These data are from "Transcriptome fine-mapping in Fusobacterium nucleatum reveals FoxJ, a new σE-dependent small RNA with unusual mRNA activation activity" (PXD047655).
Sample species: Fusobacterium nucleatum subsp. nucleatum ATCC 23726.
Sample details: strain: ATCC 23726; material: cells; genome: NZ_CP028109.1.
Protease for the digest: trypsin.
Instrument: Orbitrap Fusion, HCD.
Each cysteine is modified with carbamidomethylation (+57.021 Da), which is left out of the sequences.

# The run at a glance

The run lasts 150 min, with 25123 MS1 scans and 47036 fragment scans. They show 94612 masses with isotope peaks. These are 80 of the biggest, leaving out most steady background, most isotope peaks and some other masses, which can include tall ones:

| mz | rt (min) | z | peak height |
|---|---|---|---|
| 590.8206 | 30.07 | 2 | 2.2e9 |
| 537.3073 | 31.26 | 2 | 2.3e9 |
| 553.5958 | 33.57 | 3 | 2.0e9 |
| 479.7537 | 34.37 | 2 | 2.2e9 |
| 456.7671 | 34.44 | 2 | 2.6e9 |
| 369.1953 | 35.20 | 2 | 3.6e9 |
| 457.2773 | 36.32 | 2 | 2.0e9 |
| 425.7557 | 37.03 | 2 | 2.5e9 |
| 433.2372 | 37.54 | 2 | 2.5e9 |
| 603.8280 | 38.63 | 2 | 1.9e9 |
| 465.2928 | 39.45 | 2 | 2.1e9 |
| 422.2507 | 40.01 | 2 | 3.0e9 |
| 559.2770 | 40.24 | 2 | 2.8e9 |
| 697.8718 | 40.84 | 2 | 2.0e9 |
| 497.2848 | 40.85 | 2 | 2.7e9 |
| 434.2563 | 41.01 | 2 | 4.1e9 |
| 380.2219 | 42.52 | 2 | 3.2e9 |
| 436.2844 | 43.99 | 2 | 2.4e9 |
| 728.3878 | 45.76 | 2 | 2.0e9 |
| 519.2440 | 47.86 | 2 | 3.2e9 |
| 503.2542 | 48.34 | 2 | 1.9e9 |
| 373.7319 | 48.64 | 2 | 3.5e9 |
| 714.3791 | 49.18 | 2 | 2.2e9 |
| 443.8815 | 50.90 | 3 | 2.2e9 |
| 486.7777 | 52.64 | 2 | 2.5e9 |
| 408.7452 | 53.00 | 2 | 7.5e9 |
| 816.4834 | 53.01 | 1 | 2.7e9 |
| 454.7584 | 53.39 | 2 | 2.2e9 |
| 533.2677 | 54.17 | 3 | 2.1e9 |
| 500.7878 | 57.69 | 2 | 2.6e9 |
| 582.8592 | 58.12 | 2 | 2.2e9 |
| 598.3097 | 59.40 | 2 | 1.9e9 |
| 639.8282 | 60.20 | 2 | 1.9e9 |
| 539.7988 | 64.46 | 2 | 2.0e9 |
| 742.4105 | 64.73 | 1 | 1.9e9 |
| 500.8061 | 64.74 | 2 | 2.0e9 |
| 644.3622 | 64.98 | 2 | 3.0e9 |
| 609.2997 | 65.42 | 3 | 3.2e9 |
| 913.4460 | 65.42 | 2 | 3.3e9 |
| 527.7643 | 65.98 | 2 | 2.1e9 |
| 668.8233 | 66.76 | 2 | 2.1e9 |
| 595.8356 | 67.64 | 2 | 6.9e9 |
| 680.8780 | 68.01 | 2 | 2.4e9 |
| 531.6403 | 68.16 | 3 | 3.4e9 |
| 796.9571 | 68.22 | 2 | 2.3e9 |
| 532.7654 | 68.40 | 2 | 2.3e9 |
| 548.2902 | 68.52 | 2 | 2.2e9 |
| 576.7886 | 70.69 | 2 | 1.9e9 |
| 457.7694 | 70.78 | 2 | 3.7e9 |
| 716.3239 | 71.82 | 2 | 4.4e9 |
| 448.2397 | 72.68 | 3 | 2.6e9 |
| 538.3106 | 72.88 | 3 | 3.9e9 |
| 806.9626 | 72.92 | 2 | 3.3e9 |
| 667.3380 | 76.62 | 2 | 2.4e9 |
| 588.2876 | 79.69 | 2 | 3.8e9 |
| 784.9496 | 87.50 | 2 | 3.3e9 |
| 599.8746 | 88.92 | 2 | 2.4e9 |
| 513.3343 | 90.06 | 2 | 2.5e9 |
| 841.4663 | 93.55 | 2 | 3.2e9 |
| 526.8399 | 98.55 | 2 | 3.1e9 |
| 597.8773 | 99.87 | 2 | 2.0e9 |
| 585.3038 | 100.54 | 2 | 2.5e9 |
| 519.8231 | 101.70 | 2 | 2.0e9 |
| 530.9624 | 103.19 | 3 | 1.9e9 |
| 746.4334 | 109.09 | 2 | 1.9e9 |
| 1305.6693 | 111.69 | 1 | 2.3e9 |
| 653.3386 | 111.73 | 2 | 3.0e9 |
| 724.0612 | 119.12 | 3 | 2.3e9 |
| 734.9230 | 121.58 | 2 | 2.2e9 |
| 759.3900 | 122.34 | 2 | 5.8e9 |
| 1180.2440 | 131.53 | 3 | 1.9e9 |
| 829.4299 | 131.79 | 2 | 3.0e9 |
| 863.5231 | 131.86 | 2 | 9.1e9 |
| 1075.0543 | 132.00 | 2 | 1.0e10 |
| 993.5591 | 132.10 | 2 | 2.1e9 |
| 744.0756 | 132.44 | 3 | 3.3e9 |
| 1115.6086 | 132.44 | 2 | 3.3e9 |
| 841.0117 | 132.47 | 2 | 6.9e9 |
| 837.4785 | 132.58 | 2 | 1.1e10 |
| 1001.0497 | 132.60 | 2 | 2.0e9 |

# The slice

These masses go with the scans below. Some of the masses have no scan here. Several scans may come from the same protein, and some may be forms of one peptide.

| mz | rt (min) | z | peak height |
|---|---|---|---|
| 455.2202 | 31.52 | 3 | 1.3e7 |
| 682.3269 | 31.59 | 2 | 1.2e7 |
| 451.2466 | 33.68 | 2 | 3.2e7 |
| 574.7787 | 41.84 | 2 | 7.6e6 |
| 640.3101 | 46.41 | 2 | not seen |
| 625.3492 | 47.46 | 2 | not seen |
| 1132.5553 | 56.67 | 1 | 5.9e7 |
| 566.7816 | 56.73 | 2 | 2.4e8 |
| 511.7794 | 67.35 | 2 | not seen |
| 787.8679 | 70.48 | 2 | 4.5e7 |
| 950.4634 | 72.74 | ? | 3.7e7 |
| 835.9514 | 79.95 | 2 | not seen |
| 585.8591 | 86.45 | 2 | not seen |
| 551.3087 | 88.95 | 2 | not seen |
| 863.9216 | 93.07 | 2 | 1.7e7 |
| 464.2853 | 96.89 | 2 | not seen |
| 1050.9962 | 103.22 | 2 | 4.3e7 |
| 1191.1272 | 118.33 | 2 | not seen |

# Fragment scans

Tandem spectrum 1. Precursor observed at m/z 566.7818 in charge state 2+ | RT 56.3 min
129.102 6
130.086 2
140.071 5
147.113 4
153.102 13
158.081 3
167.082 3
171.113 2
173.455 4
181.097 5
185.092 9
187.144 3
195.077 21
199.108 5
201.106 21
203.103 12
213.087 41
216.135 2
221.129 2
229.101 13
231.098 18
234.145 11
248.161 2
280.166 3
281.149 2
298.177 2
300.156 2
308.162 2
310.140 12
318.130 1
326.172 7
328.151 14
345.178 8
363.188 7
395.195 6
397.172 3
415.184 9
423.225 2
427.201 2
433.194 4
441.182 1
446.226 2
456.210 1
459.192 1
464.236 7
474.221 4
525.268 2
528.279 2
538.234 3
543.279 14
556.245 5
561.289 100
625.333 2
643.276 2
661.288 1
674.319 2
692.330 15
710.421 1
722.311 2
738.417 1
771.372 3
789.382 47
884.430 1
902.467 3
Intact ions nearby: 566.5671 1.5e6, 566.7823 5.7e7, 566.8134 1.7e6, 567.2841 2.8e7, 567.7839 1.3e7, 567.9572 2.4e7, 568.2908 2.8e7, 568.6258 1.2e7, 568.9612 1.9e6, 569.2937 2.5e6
Interpretation: ETIPMPTESK (secure, 99%)
Source protein: OmpA family protein (C7Y58_04330, A0ABM6TTG2)
Fragment annotation: 147.113 [y1], 234.145 [y2], 363.188 [y3], 464.236 [y4], 561.289 [y5], 281.149 [y5^2+], 692.330 [y6], 789.382 [y7], 395.195 [y7^2+], 902.467 [y8], 231.098 [b2], 129.102 [y1-18], 130.086 [y1-17], 216.135 [y2-18], 345.178 [y3-18], 446.226 [y4-18], 543.279 [y5-18], 674.319 [y6-18], 771.372 [y7-18], 213.087 [b2-18], 326.172 [b3-18], 423.225 [b4-18], 203.103 [a2], 171.113 [int PT-28], 181.097 [int PT-18], 199.108 [int PT], 201.106 [int PM-28], 229.101 [int PM], 310.140 [int PTE-18], 318.130 [int TES], 328.151 [int PTE], 415.184 [int PTES], 427.201 [int PMPT], 459.192 [int MPTE], 556.245 [int PMPTE], 643.276 [int PMPTES]

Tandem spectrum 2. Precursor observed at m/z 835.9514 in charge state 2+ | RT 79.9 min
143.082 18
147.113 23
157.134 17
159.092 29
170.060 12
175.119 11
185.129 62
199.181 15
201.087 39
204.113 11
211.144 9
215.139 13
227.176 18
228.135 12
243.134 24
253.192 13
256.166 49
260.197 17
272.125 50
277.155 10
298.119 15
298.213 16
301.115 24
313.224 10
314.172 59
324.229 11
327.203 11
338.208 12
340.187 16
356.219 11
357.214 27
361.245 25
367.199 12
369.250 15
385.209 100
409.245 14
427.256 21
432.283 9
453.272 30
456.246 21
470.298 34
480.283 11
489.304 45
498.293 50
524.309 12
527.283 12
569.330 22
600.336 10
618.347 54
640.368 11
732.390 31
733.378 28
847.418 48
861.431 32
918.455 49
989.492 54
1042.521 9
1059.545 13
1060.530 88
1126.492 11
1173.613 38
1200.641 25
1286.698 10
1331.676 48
Interpretation: no reliable match

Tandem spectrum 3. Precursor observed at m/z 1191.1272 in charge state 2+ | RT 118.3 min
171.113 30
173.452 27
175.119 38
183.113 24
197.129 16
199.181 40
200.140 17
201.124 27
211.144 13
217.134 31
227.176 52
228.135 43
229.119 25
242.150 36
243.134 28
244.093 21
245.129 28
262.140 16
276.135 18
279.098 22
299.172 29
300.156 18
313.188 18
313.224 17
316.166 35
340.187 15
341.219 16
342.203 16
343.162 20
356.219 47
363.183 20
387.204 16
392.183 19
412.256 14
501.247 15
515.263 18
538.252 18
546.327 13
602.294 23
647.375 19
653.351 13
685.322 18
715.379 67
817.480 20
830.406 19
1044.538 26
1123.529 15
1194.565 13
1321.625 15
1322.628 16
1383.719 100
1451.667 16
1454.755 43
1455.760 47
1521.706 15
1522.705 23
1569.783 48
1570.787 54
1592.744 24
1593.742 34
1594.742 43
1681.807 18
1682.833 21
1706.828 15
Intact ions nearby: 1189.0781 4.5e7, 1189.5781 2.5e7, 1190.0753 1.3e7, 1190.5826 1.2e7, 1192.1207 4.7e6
Interpretation: LLEVENIDAPLETIDITYYR selected as M+1 (probable, 95%)
Source protein: Bifunctional protein PyrR (pyrR, Q8RG90)
Fragment annotation: 175.119 [y1], 501.247 [y3], 602.294 [y4], 715.379 [y5], 830.406 [y6], 1044.538 [y8], 1383.719 [y11], 1454.755 [y12], 1569.783 [y13], 227.176 [b2], 356.219 [b3], 199.181 [a2], 300.156 [int IDA], 340.187 [int PLE], 342.203 [int LEV], 343.162 [int VEN], 1455.760 [y12 iso1], 1570.787 [y13 iso1]

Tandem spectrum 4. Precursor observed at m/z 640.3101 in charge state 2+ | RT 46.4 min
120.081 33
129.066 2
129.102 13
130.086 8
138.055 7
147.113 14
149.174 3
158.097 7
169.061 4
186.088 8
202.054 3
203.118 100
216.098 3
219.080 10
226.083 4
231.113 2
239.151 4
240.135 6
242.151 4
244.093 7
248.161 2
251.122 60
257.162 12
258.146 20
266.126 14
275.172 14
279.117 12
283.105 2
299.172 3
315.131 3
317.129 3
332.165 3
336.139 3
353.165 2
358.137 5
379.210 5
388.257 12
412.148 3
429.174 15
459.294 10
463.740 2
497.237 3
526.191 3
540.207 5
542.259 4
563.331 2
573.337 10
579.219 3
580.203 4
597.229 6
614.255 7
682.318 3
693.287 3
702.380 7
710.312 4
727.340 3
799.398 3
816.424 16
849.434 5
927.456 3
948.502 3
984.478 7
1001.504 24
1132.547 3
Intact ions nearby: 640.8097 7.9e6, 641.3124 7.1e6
Interpretation: FMGQNENAIQK (secure, 99%)
Source protein: Tetratricopeptide repeat protein (HMPREF0397_0968, D5RCN3)
Fragment annotation: 147.113 [y1], 275.172 [y2], 388.257 [y3], 459.294 [y4], 573.337 [y5], 702.380 [y6], 816.424 [y7], 1001.504 [y9], 1132.547 [y10], 279.117 [b2], 336.139 [b3], 129.102 [y1-18], 130.086 [y1-17], 257.162 [y2-18], 258.146 [y2-17], 799.398 [y7-17], 927.456 [y8-17], 463.740 [y8-18^2+], 984.478 [y9-17], 251.122 [a2], 186.088 [int GQ], 216.098 [int NE-28], 226.083 [int NE-18], 242.151 [int IQ], 244.093 [int NE], 299.172 [int NAI], 315.131 [int ENA], 317.129 [int MGQ], 358.137 [int NEN], 429.174 [int GQNE], 120.081 [immonium F]

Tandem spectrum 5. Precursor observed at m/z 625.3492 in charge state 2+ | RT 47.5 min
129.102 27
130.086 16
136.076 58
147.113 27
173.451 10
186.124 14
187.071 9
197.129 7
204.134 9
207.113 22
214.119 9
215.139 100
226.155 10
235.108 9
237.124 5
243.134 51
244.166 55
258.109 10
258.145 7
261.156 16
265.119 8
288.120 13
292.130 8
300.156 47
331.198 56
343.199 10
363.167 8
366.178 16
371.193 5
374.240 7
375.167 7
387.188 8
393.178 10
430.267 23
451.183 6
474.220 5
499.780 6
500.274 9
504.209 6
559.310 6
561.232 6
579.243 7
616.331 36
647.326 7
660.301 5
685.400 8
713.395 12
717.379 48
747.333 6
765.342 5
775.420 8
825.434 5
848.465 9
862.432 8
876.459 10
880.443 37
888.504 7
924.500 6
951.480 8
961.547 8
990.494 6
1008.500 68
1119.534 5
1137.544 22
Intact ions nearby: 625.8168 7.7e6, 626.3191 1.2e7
Interpretation: TIRENVYLGGK (uncertain, 50%); alternatively TIRENVYIGGK (uncertain, 50%)
These differ only by I and L, which have the same mass.
Source protein: TonB-dependent receptor plug domain protein (HMPREF0397_0113, D5RA78)
Fragment annotation (first sequence): 147.113 [y1], 204.134 [y2], 261.156 [y3], 374.240 [y4], 215.139 [b2], 713.395 [b6], 876.459 [b7], 129.102 [y1-18], 130.086 [y1-17], 186.124 [y2-18], 862.432 [y8-17], 197.129 [b2-18], 685.400 [a6], 848.465 [a7], 136.076 [immonium Y]

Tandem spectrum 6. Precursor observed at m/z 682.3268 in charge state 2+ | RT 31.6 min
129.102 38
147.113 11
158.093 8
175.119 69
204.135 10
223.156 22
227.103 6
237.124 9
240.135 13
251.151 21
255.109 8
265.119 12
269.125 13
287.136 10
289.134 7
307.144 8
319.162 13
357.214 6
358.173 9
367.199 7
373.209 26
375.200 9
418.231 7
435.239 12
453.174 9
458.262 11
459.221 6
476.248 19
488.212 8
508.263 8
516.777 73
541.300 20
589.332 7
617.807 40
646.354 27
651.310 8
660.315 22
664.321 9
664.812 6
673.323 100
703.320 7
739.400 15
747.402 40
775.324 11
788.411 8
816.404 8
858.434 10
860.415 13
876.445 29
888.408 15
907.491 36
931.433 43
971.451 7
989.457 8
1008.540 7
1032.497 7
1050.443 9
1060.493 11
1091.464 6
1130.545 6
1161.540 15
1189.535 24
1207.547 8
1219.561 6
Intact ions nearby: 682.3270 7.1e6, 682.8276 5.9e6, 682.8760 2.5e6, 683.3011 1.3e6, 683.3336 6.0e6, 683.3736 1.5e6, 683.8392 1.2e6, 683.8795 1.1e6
Interpretation: ESDRETGITAER (secure, 99%)
Source protein: Tetratricopeptide repeat protein (HMPREF0397_0968, D5RCN3)
Fragment annotation: 175.119 [y1], 375.200 [y3], 476.248 [y4], 589.332 [y5], 646.354 [y6], 747.402 [y7], 876.445 [y8], 516.777 [y9^2+], 617.807 [y11^2+], 488.212 [b4], 775.324 [b7], 888.408 [b8], 989.457 [b9], 1060.493 [b10], 1189.535 [b11], 158.093 [y1-17], 287.136 [y2-17], 358.173 [y3-17], 459.221 [y4-17], 858.434 [y8-18], 508.263 [y9-17^2+], 1130.545 [y10-17], 971.451 [b9-18], 860.415 [a8], 1032.497 [a10], 1161.540 [a11], 673.323 [precursor-18^2+], 373.209 [int TGIT]

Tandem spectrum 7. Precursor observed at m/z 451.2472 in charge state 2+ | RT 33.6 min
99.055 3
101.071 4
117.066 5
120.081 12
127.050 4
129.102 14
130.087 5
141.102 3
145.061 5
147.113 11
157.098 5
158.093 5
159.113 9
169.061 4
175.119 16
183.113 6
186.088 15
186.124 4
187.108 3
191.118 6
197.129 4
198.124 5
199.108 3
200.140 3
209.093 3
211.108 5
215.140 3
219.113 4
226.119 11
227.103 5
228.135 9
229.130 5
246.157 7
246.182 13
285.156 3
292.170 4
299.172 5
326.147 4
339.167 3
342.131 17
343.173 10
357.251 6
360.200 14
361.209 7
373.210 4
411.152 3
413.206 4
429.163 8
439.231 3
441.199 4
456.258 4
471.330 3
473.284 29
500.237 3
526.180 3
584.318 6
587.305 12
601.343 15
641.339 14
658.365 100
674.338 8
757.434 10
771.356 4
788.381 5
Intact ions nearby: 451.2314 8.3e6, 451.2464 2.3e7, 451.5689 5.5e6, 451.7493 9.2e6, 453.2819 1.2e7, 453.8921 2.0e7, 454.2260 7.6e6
Interpretation: GSVGQLNAR (secure, 99%)
Source protein: Tetratricopeptide repeat protein (HMPREF0397_0968, D5RCN3)
Fragment annotation: 175.119 [y1], 246.157 [y2], 360.200 [y3], 473.284 [y4], 601.343 [y5], 658.365 [y6], 757.434 [y7], 145.061 [b2], 158.093 [y1-17], 229.130 [y2-17], 343.173 [y3-17], 456.258 [y4-17], 584.318 [y5-17], 641.339 [y6-17], 127.050 [b2-18], 226.119 [b3-18], 117.066 [a2], 129.102 [int VG-28], 157.098 [int VG], 159.113 [int SV-28], 186.088 [int GQ], 187.108 [int SV], 285.156 [int VGQ], 299.172 [int GQL], 101.071 [immonium Q]
Likely interfering peptide: INSPEDVK [z=2] - 147.113 [y1], 228.135 [b2], 246.182 [y2], 361.209 [y3], 587.305 [y5], 674.338 [y6], 788.381 [y7]

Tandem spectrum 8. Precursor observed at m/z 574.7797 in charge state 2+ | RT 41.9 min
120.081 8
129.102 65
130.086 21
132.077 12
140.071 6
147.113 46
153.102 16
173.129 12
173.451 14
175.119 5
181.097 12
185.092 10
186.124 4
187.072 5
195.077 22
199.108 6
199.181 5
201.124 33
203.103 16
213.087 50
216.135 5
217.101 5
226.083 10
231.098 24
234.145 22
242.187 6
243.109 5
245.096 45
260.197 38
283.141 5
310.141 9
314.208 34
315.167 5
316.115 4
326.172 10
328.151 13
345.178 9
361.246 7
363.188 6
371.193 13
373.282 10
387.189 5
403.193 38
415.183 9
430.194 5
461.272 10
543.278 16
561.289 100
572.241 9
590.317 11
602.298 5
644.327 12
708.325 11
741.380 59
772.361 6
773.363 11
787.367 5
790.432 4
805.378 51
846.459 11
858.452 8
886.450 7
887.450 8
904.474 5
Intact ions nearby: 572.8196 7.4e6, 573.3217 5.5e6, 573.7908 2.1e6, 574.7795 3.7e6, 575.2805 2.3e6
Relative to scan 1, the neutral mass is about 16.00 Da heavier. Shared peaks include that scan's b2, y1, y2, y3 and y5. Shifted by that mass, divided by the ion's charge: that scan's y6 to 708.325, y7 to 805.378, y7^2+ to 403.193.
Interpretation: ETIPM(ox)PTESK (secure, 99%)
Source protein: OmpA family protein (C7Y58_04330, A0ABM6TTG2)
Fragment annotation: 147.113 [y1], 234.145 [y2], 363.188 [y3], 561.289 [y5], 708.325 [y6], 805.378 [y7], 403.193 [y7^2+], 231.098 [b2], 129.102 [y1-18], 130.086 [y1-17], 216.135 [y2-18], 345.178 [y3-18], 543.278 [y5-18], 644.327 [y6-64], 741.380 [y7-64], 787.367 [y7-18], 371.193 [y7-64^2+], 213.087 [b2-18], 326.172 [b3-18], 203.103 [a2], 181.097 [int PT-18], 199.108 [int PT], 217.101 [int PM(ox)-28], 245.096 [int PM(ox)], 310.141 [int PTE-18], 328.151 [int PTE], 415.183 [int PTES], 572.241 [int PM(ox)PTE]

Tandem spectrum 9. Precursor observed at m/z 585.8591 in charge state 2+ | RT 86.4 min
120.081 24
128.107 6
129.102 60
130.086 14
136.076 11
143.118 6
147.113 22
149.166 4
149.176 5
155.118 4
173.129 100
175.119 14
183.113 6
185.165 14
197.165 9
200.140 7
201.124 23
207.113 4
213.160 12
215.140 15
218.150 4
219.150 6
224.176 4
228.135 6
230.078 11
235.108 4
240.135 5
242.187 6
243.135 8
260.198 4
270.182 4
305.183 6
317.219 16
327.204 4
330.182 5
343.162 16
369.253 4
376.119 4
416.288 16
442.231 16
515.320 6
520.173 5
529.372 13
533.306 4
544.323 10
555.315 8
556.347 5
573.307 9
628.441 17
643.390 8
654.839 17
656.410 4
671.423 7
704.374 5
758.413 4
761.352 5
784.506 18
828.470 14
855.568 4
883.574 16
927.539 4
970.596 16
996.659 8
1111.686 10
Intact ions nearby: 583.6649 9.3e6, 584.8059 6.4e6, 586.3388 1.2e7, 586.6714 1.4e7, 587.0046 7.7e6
Interpretation: TVDNIVLVGIK (secure, 99%)
Source protein: Bifunctional protein PyrR (pyrR, Q8RG90)
Fragment annotation: 147.113 [y1], 260.198 [y2], 317.219 [y3], 416.288 [y4], 529.372 [y5], 628.441 [y6], 855.568 [y8], 970.596 [y9], 201.124 [b2], 129.102 [y1-18], 130.086 [y1-17], 183.113 [b2-18], 173.129 [a2], 270.182 [int LVG], 327.204 [int NIV], 343.162 [int DNI], 369.253 [int VLVG], 442.231 [int VDNI]
Likely interfering peptide: KLSGMEDLVLRPLSAK [z=3] - 218.150 [y2], 242.187 [b2], 305.183 [y3], 515.320 [y5], 671.423 [y6], 761.352 [b7], 784.506 [y7], 883.574 [y8], 996.659 [y9], 1111.686 [y10]

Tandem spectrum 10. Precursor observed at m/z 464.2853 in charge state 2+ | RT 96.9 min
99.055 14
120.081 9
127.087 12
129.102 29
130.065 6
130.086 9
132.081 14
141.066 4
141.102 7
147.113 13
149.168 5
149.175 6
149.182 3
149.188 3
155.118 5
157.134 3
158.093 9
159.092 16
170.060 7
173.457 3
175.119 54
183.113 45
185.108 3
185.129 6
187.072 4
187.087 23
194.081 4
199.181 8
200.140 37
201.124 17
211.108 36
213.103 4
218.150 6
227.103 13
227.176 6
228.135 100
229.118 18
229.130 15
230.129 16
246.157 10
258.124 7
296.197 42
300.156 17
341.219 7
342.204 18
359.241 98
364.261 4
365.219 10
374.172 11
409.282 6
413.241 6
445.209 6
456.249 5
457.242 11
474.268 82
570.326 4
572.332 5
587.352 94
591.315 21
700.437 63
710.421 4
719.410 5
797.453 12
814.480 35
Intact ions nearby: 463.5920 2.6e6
Interpretation: LNILDLAR (secure, 99%)
Source protein: Mg2+ transporter-C family protein (HMPREF0397_0369, D5RAY4)
Fragment annotation: 175.119 [y1], 246.157 [y2], 359.241 [y3], 474.268 [y4], 587.352 [y5], 700.437 [y6], 814.480 [y7], 228.135 [b2], 341.219 [b3], 158.093 [y1-17], 229.130 [y2-17], 457.242 [y4-17], 570.326 [y5-17], 797.453 [y7-17], 211.108 [b2-17], 200.140 [a2], 157.134 [int LA-28], 185.129 [int LA], 199.181 [int IL-28], 201.124 [int LD-28], 227.176 [int IL], 229.118 [int LD], 300.156 [int DLA], 342.204 [int ILD], 413.241 [int LDLA], 456.249 [int NILD]

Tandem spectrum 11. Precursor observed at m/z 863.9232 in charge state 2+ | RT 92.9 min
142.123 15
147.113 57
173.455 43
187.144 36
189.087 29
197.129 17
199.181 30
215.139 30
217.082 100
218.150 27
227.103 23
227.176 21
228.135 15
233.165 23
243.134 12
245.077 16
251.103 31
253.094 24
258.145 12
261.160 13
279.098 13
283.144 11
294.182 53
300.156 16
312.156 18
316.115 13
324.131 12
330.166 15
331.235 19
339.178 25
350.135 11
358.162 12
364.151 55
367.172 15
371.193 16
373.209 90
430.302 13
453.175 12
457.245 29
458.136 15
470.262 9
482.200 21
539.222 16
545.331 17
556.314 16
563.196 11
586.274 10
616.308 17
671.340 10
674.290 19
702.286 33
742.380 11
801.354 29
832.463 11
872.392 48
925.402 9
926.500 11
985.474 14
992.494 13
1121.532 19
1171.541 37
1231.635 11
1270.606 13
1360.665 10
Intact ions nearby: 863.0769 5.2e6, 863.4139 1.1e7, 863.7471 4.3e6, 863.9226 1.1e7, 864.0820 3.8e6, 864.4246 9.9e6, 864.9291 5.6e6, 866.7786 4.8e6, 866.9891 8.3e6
Interpretation: TGAHDGYVALADVYFK (secure, 99%)
Source protein: Tetratricopeptide repeat protein (HMPREF0397_0968, D5RCN3)
Fragment annotation: 147.113 [y1], 294.182 [y2], 457.245 [y3], 556.314 [y4], 671.340 [y5], 742.380 [y6], 926.500 [y8], 367.172 [b4], 482.200 [b5], 539.222 [b6], 702.286 [b7], 801.354 [b8], 872.392 [b9], 985.474 [b10], 1171.541 [b12], 586.274 [b12^2+], 1270.606 [b13], 339.178 [a4], 674.290 [a7], 300.156 [int LAD], 324.131 [int AHD], 371.193 [int ALAD]

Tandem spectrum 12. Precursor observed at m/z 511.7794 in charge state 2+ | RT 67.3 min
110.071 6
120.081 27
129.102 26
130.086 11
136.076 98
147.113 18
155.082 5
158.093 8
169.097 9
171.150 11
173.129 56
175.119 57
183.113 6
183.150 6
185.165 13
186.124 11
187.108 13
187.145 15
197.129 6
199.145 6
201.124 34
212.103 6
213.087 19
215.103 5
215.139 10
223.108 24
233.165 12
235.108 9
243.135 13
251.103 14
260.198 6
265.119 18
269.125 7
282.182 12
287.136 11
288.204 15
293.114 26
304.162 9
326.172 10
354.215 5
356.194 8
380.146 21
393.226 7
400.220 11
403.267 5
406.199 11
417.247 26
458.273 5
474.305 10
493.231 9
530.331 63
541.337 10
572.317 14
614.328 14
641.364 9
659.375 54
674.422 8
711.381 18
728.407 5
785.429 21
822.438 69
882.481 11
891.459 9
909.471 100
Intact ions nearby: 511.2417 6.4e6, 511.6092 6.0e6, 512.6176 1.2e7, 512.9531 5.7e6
Interpretation: ISYEIIER (secure, 99%)
Source protein: Bifunctional protein PyrR (pyrR, Q8RG90)
Fragment annotation: 175.119 [y1], 304.162 [y2], 417.247 [y3], 530.331 [y4], 659.375 [y5], 822.438 [y6], 909.471 [y7], 201.124 [b2], 493.231 [b4], 158.093 [y1-17], 287.136 [y2-17], 400.220 [y3-17], 641.364 [y5-18], 891.459 [y7-18], 183.113 [b2-18], 173.129 [a2], 215.139 [int EI-28], 223.108 [int SY-28], 243.135 [int EI], 251.103 [int SY], 265.119 [int YE-28], 293.114 [int YE], 380.146 [int SYE], 406.199 [int YEI], 136.076 [immonium Y]

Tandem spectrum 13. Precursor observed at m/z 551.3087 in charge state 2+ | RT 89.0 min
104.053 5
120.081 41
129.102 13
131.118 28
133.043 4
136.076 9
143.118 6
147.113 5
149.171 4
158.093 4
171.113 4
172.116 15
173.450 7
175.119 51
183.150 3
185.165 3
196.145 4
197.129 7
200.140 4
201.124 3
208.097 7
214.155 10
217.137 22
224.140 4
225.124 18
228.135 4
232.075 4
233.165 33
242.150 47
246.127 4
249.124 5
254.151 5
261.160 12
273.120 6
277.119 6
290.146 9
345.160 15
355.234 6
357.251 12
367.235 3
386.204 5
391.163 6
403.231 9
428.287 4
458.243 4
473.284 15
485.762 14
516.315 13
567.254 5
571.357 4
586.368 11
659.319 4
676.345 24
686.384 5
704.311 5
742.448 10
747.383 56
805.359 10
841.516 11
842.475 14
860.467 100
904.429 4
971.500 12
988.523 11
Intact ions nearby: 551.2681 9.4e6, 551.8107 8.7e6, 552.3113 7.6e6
Interpretation: IQLACLIDR (secure, 99%)
Source protein: Bifunctional protein PyrR (pyrR, Q8RG90)
Fragment annotation: 175.119 [y1], 290.146 [y2], 403.231 [y3], 516.315 [y4], 676.345 [y5], 747.383 [y6], 860.467 [y7], 988.523 [y8], 242.150 [b2], 355.234 [b3], 158.093 [y1-17], 273.120 [y2-17], 386.204 [y3-17], 659.319 [y5-17], 971.500 [y8-17], 485.762 [y8-18^2+], 224.140 [b2-18], 225.124 [b2-17], 214.155 [a2], 232.075 [int AC], 345.160 [int LAC], 458.243 [int LACL], 133.043 [immonium C(cam)]
Likely interfering peptide: FIVSLNAPIK [z=2] - 147.113 [y1], 261.160 [b2], 357.251 [y3], 428.287 [y4], 742.448 [y7], 841.516 [y8], 842.475 [b8]

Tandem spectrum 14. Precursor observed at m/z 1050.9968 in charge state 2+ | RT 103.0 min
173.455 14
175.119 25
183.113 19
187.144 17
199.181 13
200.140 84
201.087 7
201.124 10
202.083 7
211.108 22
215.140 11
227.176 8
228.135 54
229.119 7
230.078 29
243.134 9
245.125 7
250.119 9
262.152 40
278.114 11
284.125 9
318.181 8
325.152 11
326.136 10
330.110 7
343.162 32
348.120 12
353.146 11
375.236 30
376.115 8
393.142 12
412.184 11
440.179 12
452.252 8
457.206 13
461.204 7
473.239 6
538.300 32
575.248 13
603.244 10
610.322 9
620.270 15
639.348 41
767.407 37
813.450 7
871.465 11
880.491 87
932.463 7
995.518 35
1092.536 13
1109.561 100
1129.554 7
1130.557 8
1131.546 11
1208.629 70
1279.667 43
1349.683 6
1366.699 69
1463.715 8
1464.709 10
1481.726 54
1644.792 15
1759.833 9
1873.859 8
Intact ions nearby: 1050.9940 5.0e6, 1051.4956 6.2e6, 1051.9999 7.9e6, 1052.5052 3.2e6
Interpretation: NLDNYDSAVNDLQTYISR (secure, 99%)
Source protein: Tetratricopeptide repeat protein (HMPREF0397_0968, D5RCN3)
Fragment annotation: 175.119 [y1], 262.152 [y2], 375.236 [y3], 538.300 [y4], 639.348 [y5], 767.407 [y6], 880.491 [y7], 995.518 [y8], 1109.561 [y9], 1208.629 [y10], 1279.667 [y11], 1366.699 [y12], 1481.726 [y13], 1644.792 [y14], 1873.859 [y16], 228.135 [b2], 343.162 [b3], 457.206 [b4], 620.270 [b5], 245.125 [y2-17], 1092.536 [y9-17], 1349.683 [y12-17], 1463.715 [y13-18], 1464.709 [y13-17], 211.108 [b2-17], 325.152 [b3-18], 326.136 [b3-17], 440.179 [b4-17], 603.244 [b5-17], 200.140 [a2], 183.113 [int IS-18], 201.124 [int IS], 202.083 [int DN-28], 229.119 [int LD], 230.078 [int DN], 250.119 [int NY-28], 278.114 [int NY], 393.142 [int DNY]

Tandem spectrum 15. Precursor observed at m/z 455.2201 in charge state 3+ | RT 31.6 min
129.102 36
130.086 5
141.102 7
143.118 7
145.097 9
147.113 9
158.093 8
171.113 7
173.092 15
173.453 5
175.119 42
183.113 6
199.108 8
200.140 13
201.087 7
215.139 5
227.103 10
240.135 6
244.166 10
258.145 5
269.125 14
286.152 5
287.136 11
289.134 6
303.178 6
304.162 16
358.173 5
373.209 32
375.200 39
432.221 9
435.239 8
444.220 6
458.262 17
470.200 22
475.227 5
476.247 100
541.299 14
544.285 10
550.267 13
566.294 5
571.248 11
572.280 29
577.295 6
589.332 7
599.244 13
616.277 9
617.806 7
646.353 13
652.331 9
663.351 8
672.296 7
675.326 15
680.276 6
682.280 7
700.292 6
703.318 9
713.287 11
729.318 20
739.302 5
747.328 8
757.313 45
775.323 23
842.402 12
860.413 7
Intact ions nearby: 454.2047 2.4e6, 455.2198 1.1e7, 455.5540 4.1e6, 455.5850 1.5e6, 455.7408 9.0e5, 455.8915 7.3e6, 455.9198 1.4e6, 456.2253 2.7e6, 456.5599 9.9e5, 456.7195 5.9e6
The same neutral mass as scan 6, at another charge and at about the same time. The peaks in common include that scan's b7, y1, y3, y4, y5, y6 and y11^2+.
Interpretation: ESDRETGITAER (secure, 99%)
Source protein: Tetratricopeptide repeat protein (HMPREF0397_0968, D5RCN3)
Fragment annotation: 175.119 [y1], 304.162 [y2], 375.200 [y3], 476.247 [y4], 589.332 [y5], 646.353 [y6], 617.806 [y11^2+], 775.323 [b7], 158.093 [y1-17], 286.152 [y2-18], 287.136 [y2-17], 358.173 [y3-17], 470.200 [b4-18], 599.244 [b5-18], 700.292 [b6-18], 757.313 [b7-18], 747.328 [a7], 143.118 [int GI-28], 145.097 [int TA-28], 171.113 [int GI], 173.092 [int TA], 201.087 [int AE], 215.139 [int IT], 373.209 [int TGIT], 444.220 [int RETG]

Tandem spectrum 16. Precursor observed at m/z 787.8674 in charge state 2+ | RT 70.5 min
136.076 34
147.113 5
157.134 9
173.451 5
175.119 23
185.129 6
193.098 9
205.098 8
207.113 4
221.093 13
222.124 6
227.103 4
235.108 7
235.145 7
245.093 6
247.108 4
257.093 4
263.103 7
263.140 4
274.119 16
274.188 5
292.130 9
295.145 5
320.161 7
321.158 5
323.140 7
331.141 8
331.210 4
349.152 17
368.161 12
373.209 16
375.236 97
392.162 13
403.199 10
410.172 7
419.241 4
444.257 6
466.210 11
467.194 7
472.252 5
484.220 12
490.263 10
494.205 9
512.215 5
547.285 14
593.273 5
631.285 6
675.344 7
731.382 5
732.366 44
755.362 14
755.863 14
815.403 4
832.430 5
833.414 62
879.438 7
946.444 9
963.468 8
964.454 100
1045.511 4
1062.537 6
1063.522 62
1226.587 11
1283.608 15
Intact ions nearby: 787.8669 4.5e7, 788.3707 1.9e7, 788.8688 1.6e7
Interpretation: GSFGYVMTGEGNTVR (secure, 99%)
Source protein: Autotransporter domain-containing protein (CJ209_08050, A0A2N6TIE1)
Fragment annotation: 175.119 [y1], 274.188 [y2], 375.236 [y3], 675.344 [y6], 732.366 [y7], 833.414 [y8], 964.454 [y9], 1063.522 [y10], 1226.587 [y11], 1283.608 [y12], 292.130 [b3], 349.152 [b4], 512.215 [b5], 472.252 [y4-17], 815.403 [y8-18], 946.444 [y9-18], 1045.511 [y10-18], 274.119 [b3-18], 331.141 [b4-18], 494.205 [b5-18], 593.273 [b6-18], 321.158 [a4], 484.220 [a5], 193.098 [int GY-28], 205.098 [int FG], 207.113 [int SF-28], 221.093 [int GY], 235.108 [int SF], 235.145 [int YV-28], 263.140 [int YV], 320.161 [int GYV], 368.161 [int FGY], 136.076 [immonium Y]

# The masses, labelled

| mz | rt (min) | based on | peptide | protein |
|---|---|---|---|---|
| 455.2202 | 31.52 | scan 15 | ESDRETGITAER | Tetratricopeptide repeat protein (D5RCN3) |
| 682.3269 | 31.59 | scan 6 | ESDRETGITAER | Tetratricopeptide repeat protein (D5RCN3) |
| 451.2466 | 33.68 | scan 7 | GSVGQLNAR | Tetratricopeptide repeat protein (D5RCN3) |
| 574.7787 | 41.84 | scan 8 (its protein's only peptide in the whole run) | ETIPM(ox)PTESK | OmpA family protein (A0ABM6TTG2) (rests on one peptide) |
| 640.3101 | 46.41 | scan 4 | FMGQNENAIQK | Tetratricopeptide repeat protein (D5RCN3) |
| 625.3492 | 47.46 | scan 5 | TIRENVYLGGK (I or L uncertain) | TonB-dependent receptor plug domain protein (D5RA78) |
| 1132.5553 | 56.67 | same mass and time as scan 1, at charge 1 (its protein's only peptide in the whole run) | ETIPMPTESK | OmpA family protein (A0ABM6TTG2) (rests on one peptide) |
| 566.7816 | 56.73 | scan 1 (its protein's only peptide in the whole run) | ETIPMPTESK | OmpA family protein (A0ABM6TTG2) (rests on one peptide) |
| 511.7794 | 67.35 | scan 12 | ISYEIIER | pyrR |
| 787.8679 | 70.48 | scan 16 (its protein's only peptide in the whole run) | GSFGYVMTGEGNTVR | Autotransporter domain-containing protein (A0A2N6TIE1) (rests on one peptide) |
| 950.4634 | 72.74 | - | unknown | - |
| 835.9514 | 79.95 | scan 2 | unknown | - |
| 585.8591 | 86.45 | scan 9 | TVDNIVLVGIK | pyrR |
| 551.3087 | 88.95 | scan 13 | IQLACLIDR | pyrR |
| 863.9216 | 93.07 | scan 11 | TGAHDGYVALADVYFK | Tetratricopeptide repeat protein (D5RCN3) |
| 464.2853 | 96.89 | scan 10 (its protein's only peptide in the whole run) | LNILDLAR | Mg2+ transporter-C family protein (D5RAY4) (rests on one peptide) |
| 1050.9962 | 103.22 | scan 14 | NLDNYDSAVNDLQTYISR | Tetratricopeptide repeat protein (D5RCN3) |
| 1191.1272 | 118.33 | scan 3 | LLEVENIDAPLETIDITYYR selected as M+1 | pyrR |

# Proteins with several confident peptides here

- Scans 3, 9, 12 and 13: 4 peptides of Bifunctional protein PyrR (pyrR, Q8RG90). These scans cover residues 21-28, 31-41, 55-74 and 129-137 of its 177 residues.
- Scans 4, 6, 7, 11, 14 and 15: 5 peptides of Tetratricopeptide repeat protein (HMPREF0397_0968, D5RCN3). These scans cover residues 19-30, 80-88, 146-156 and 180-213 of its 250 residues.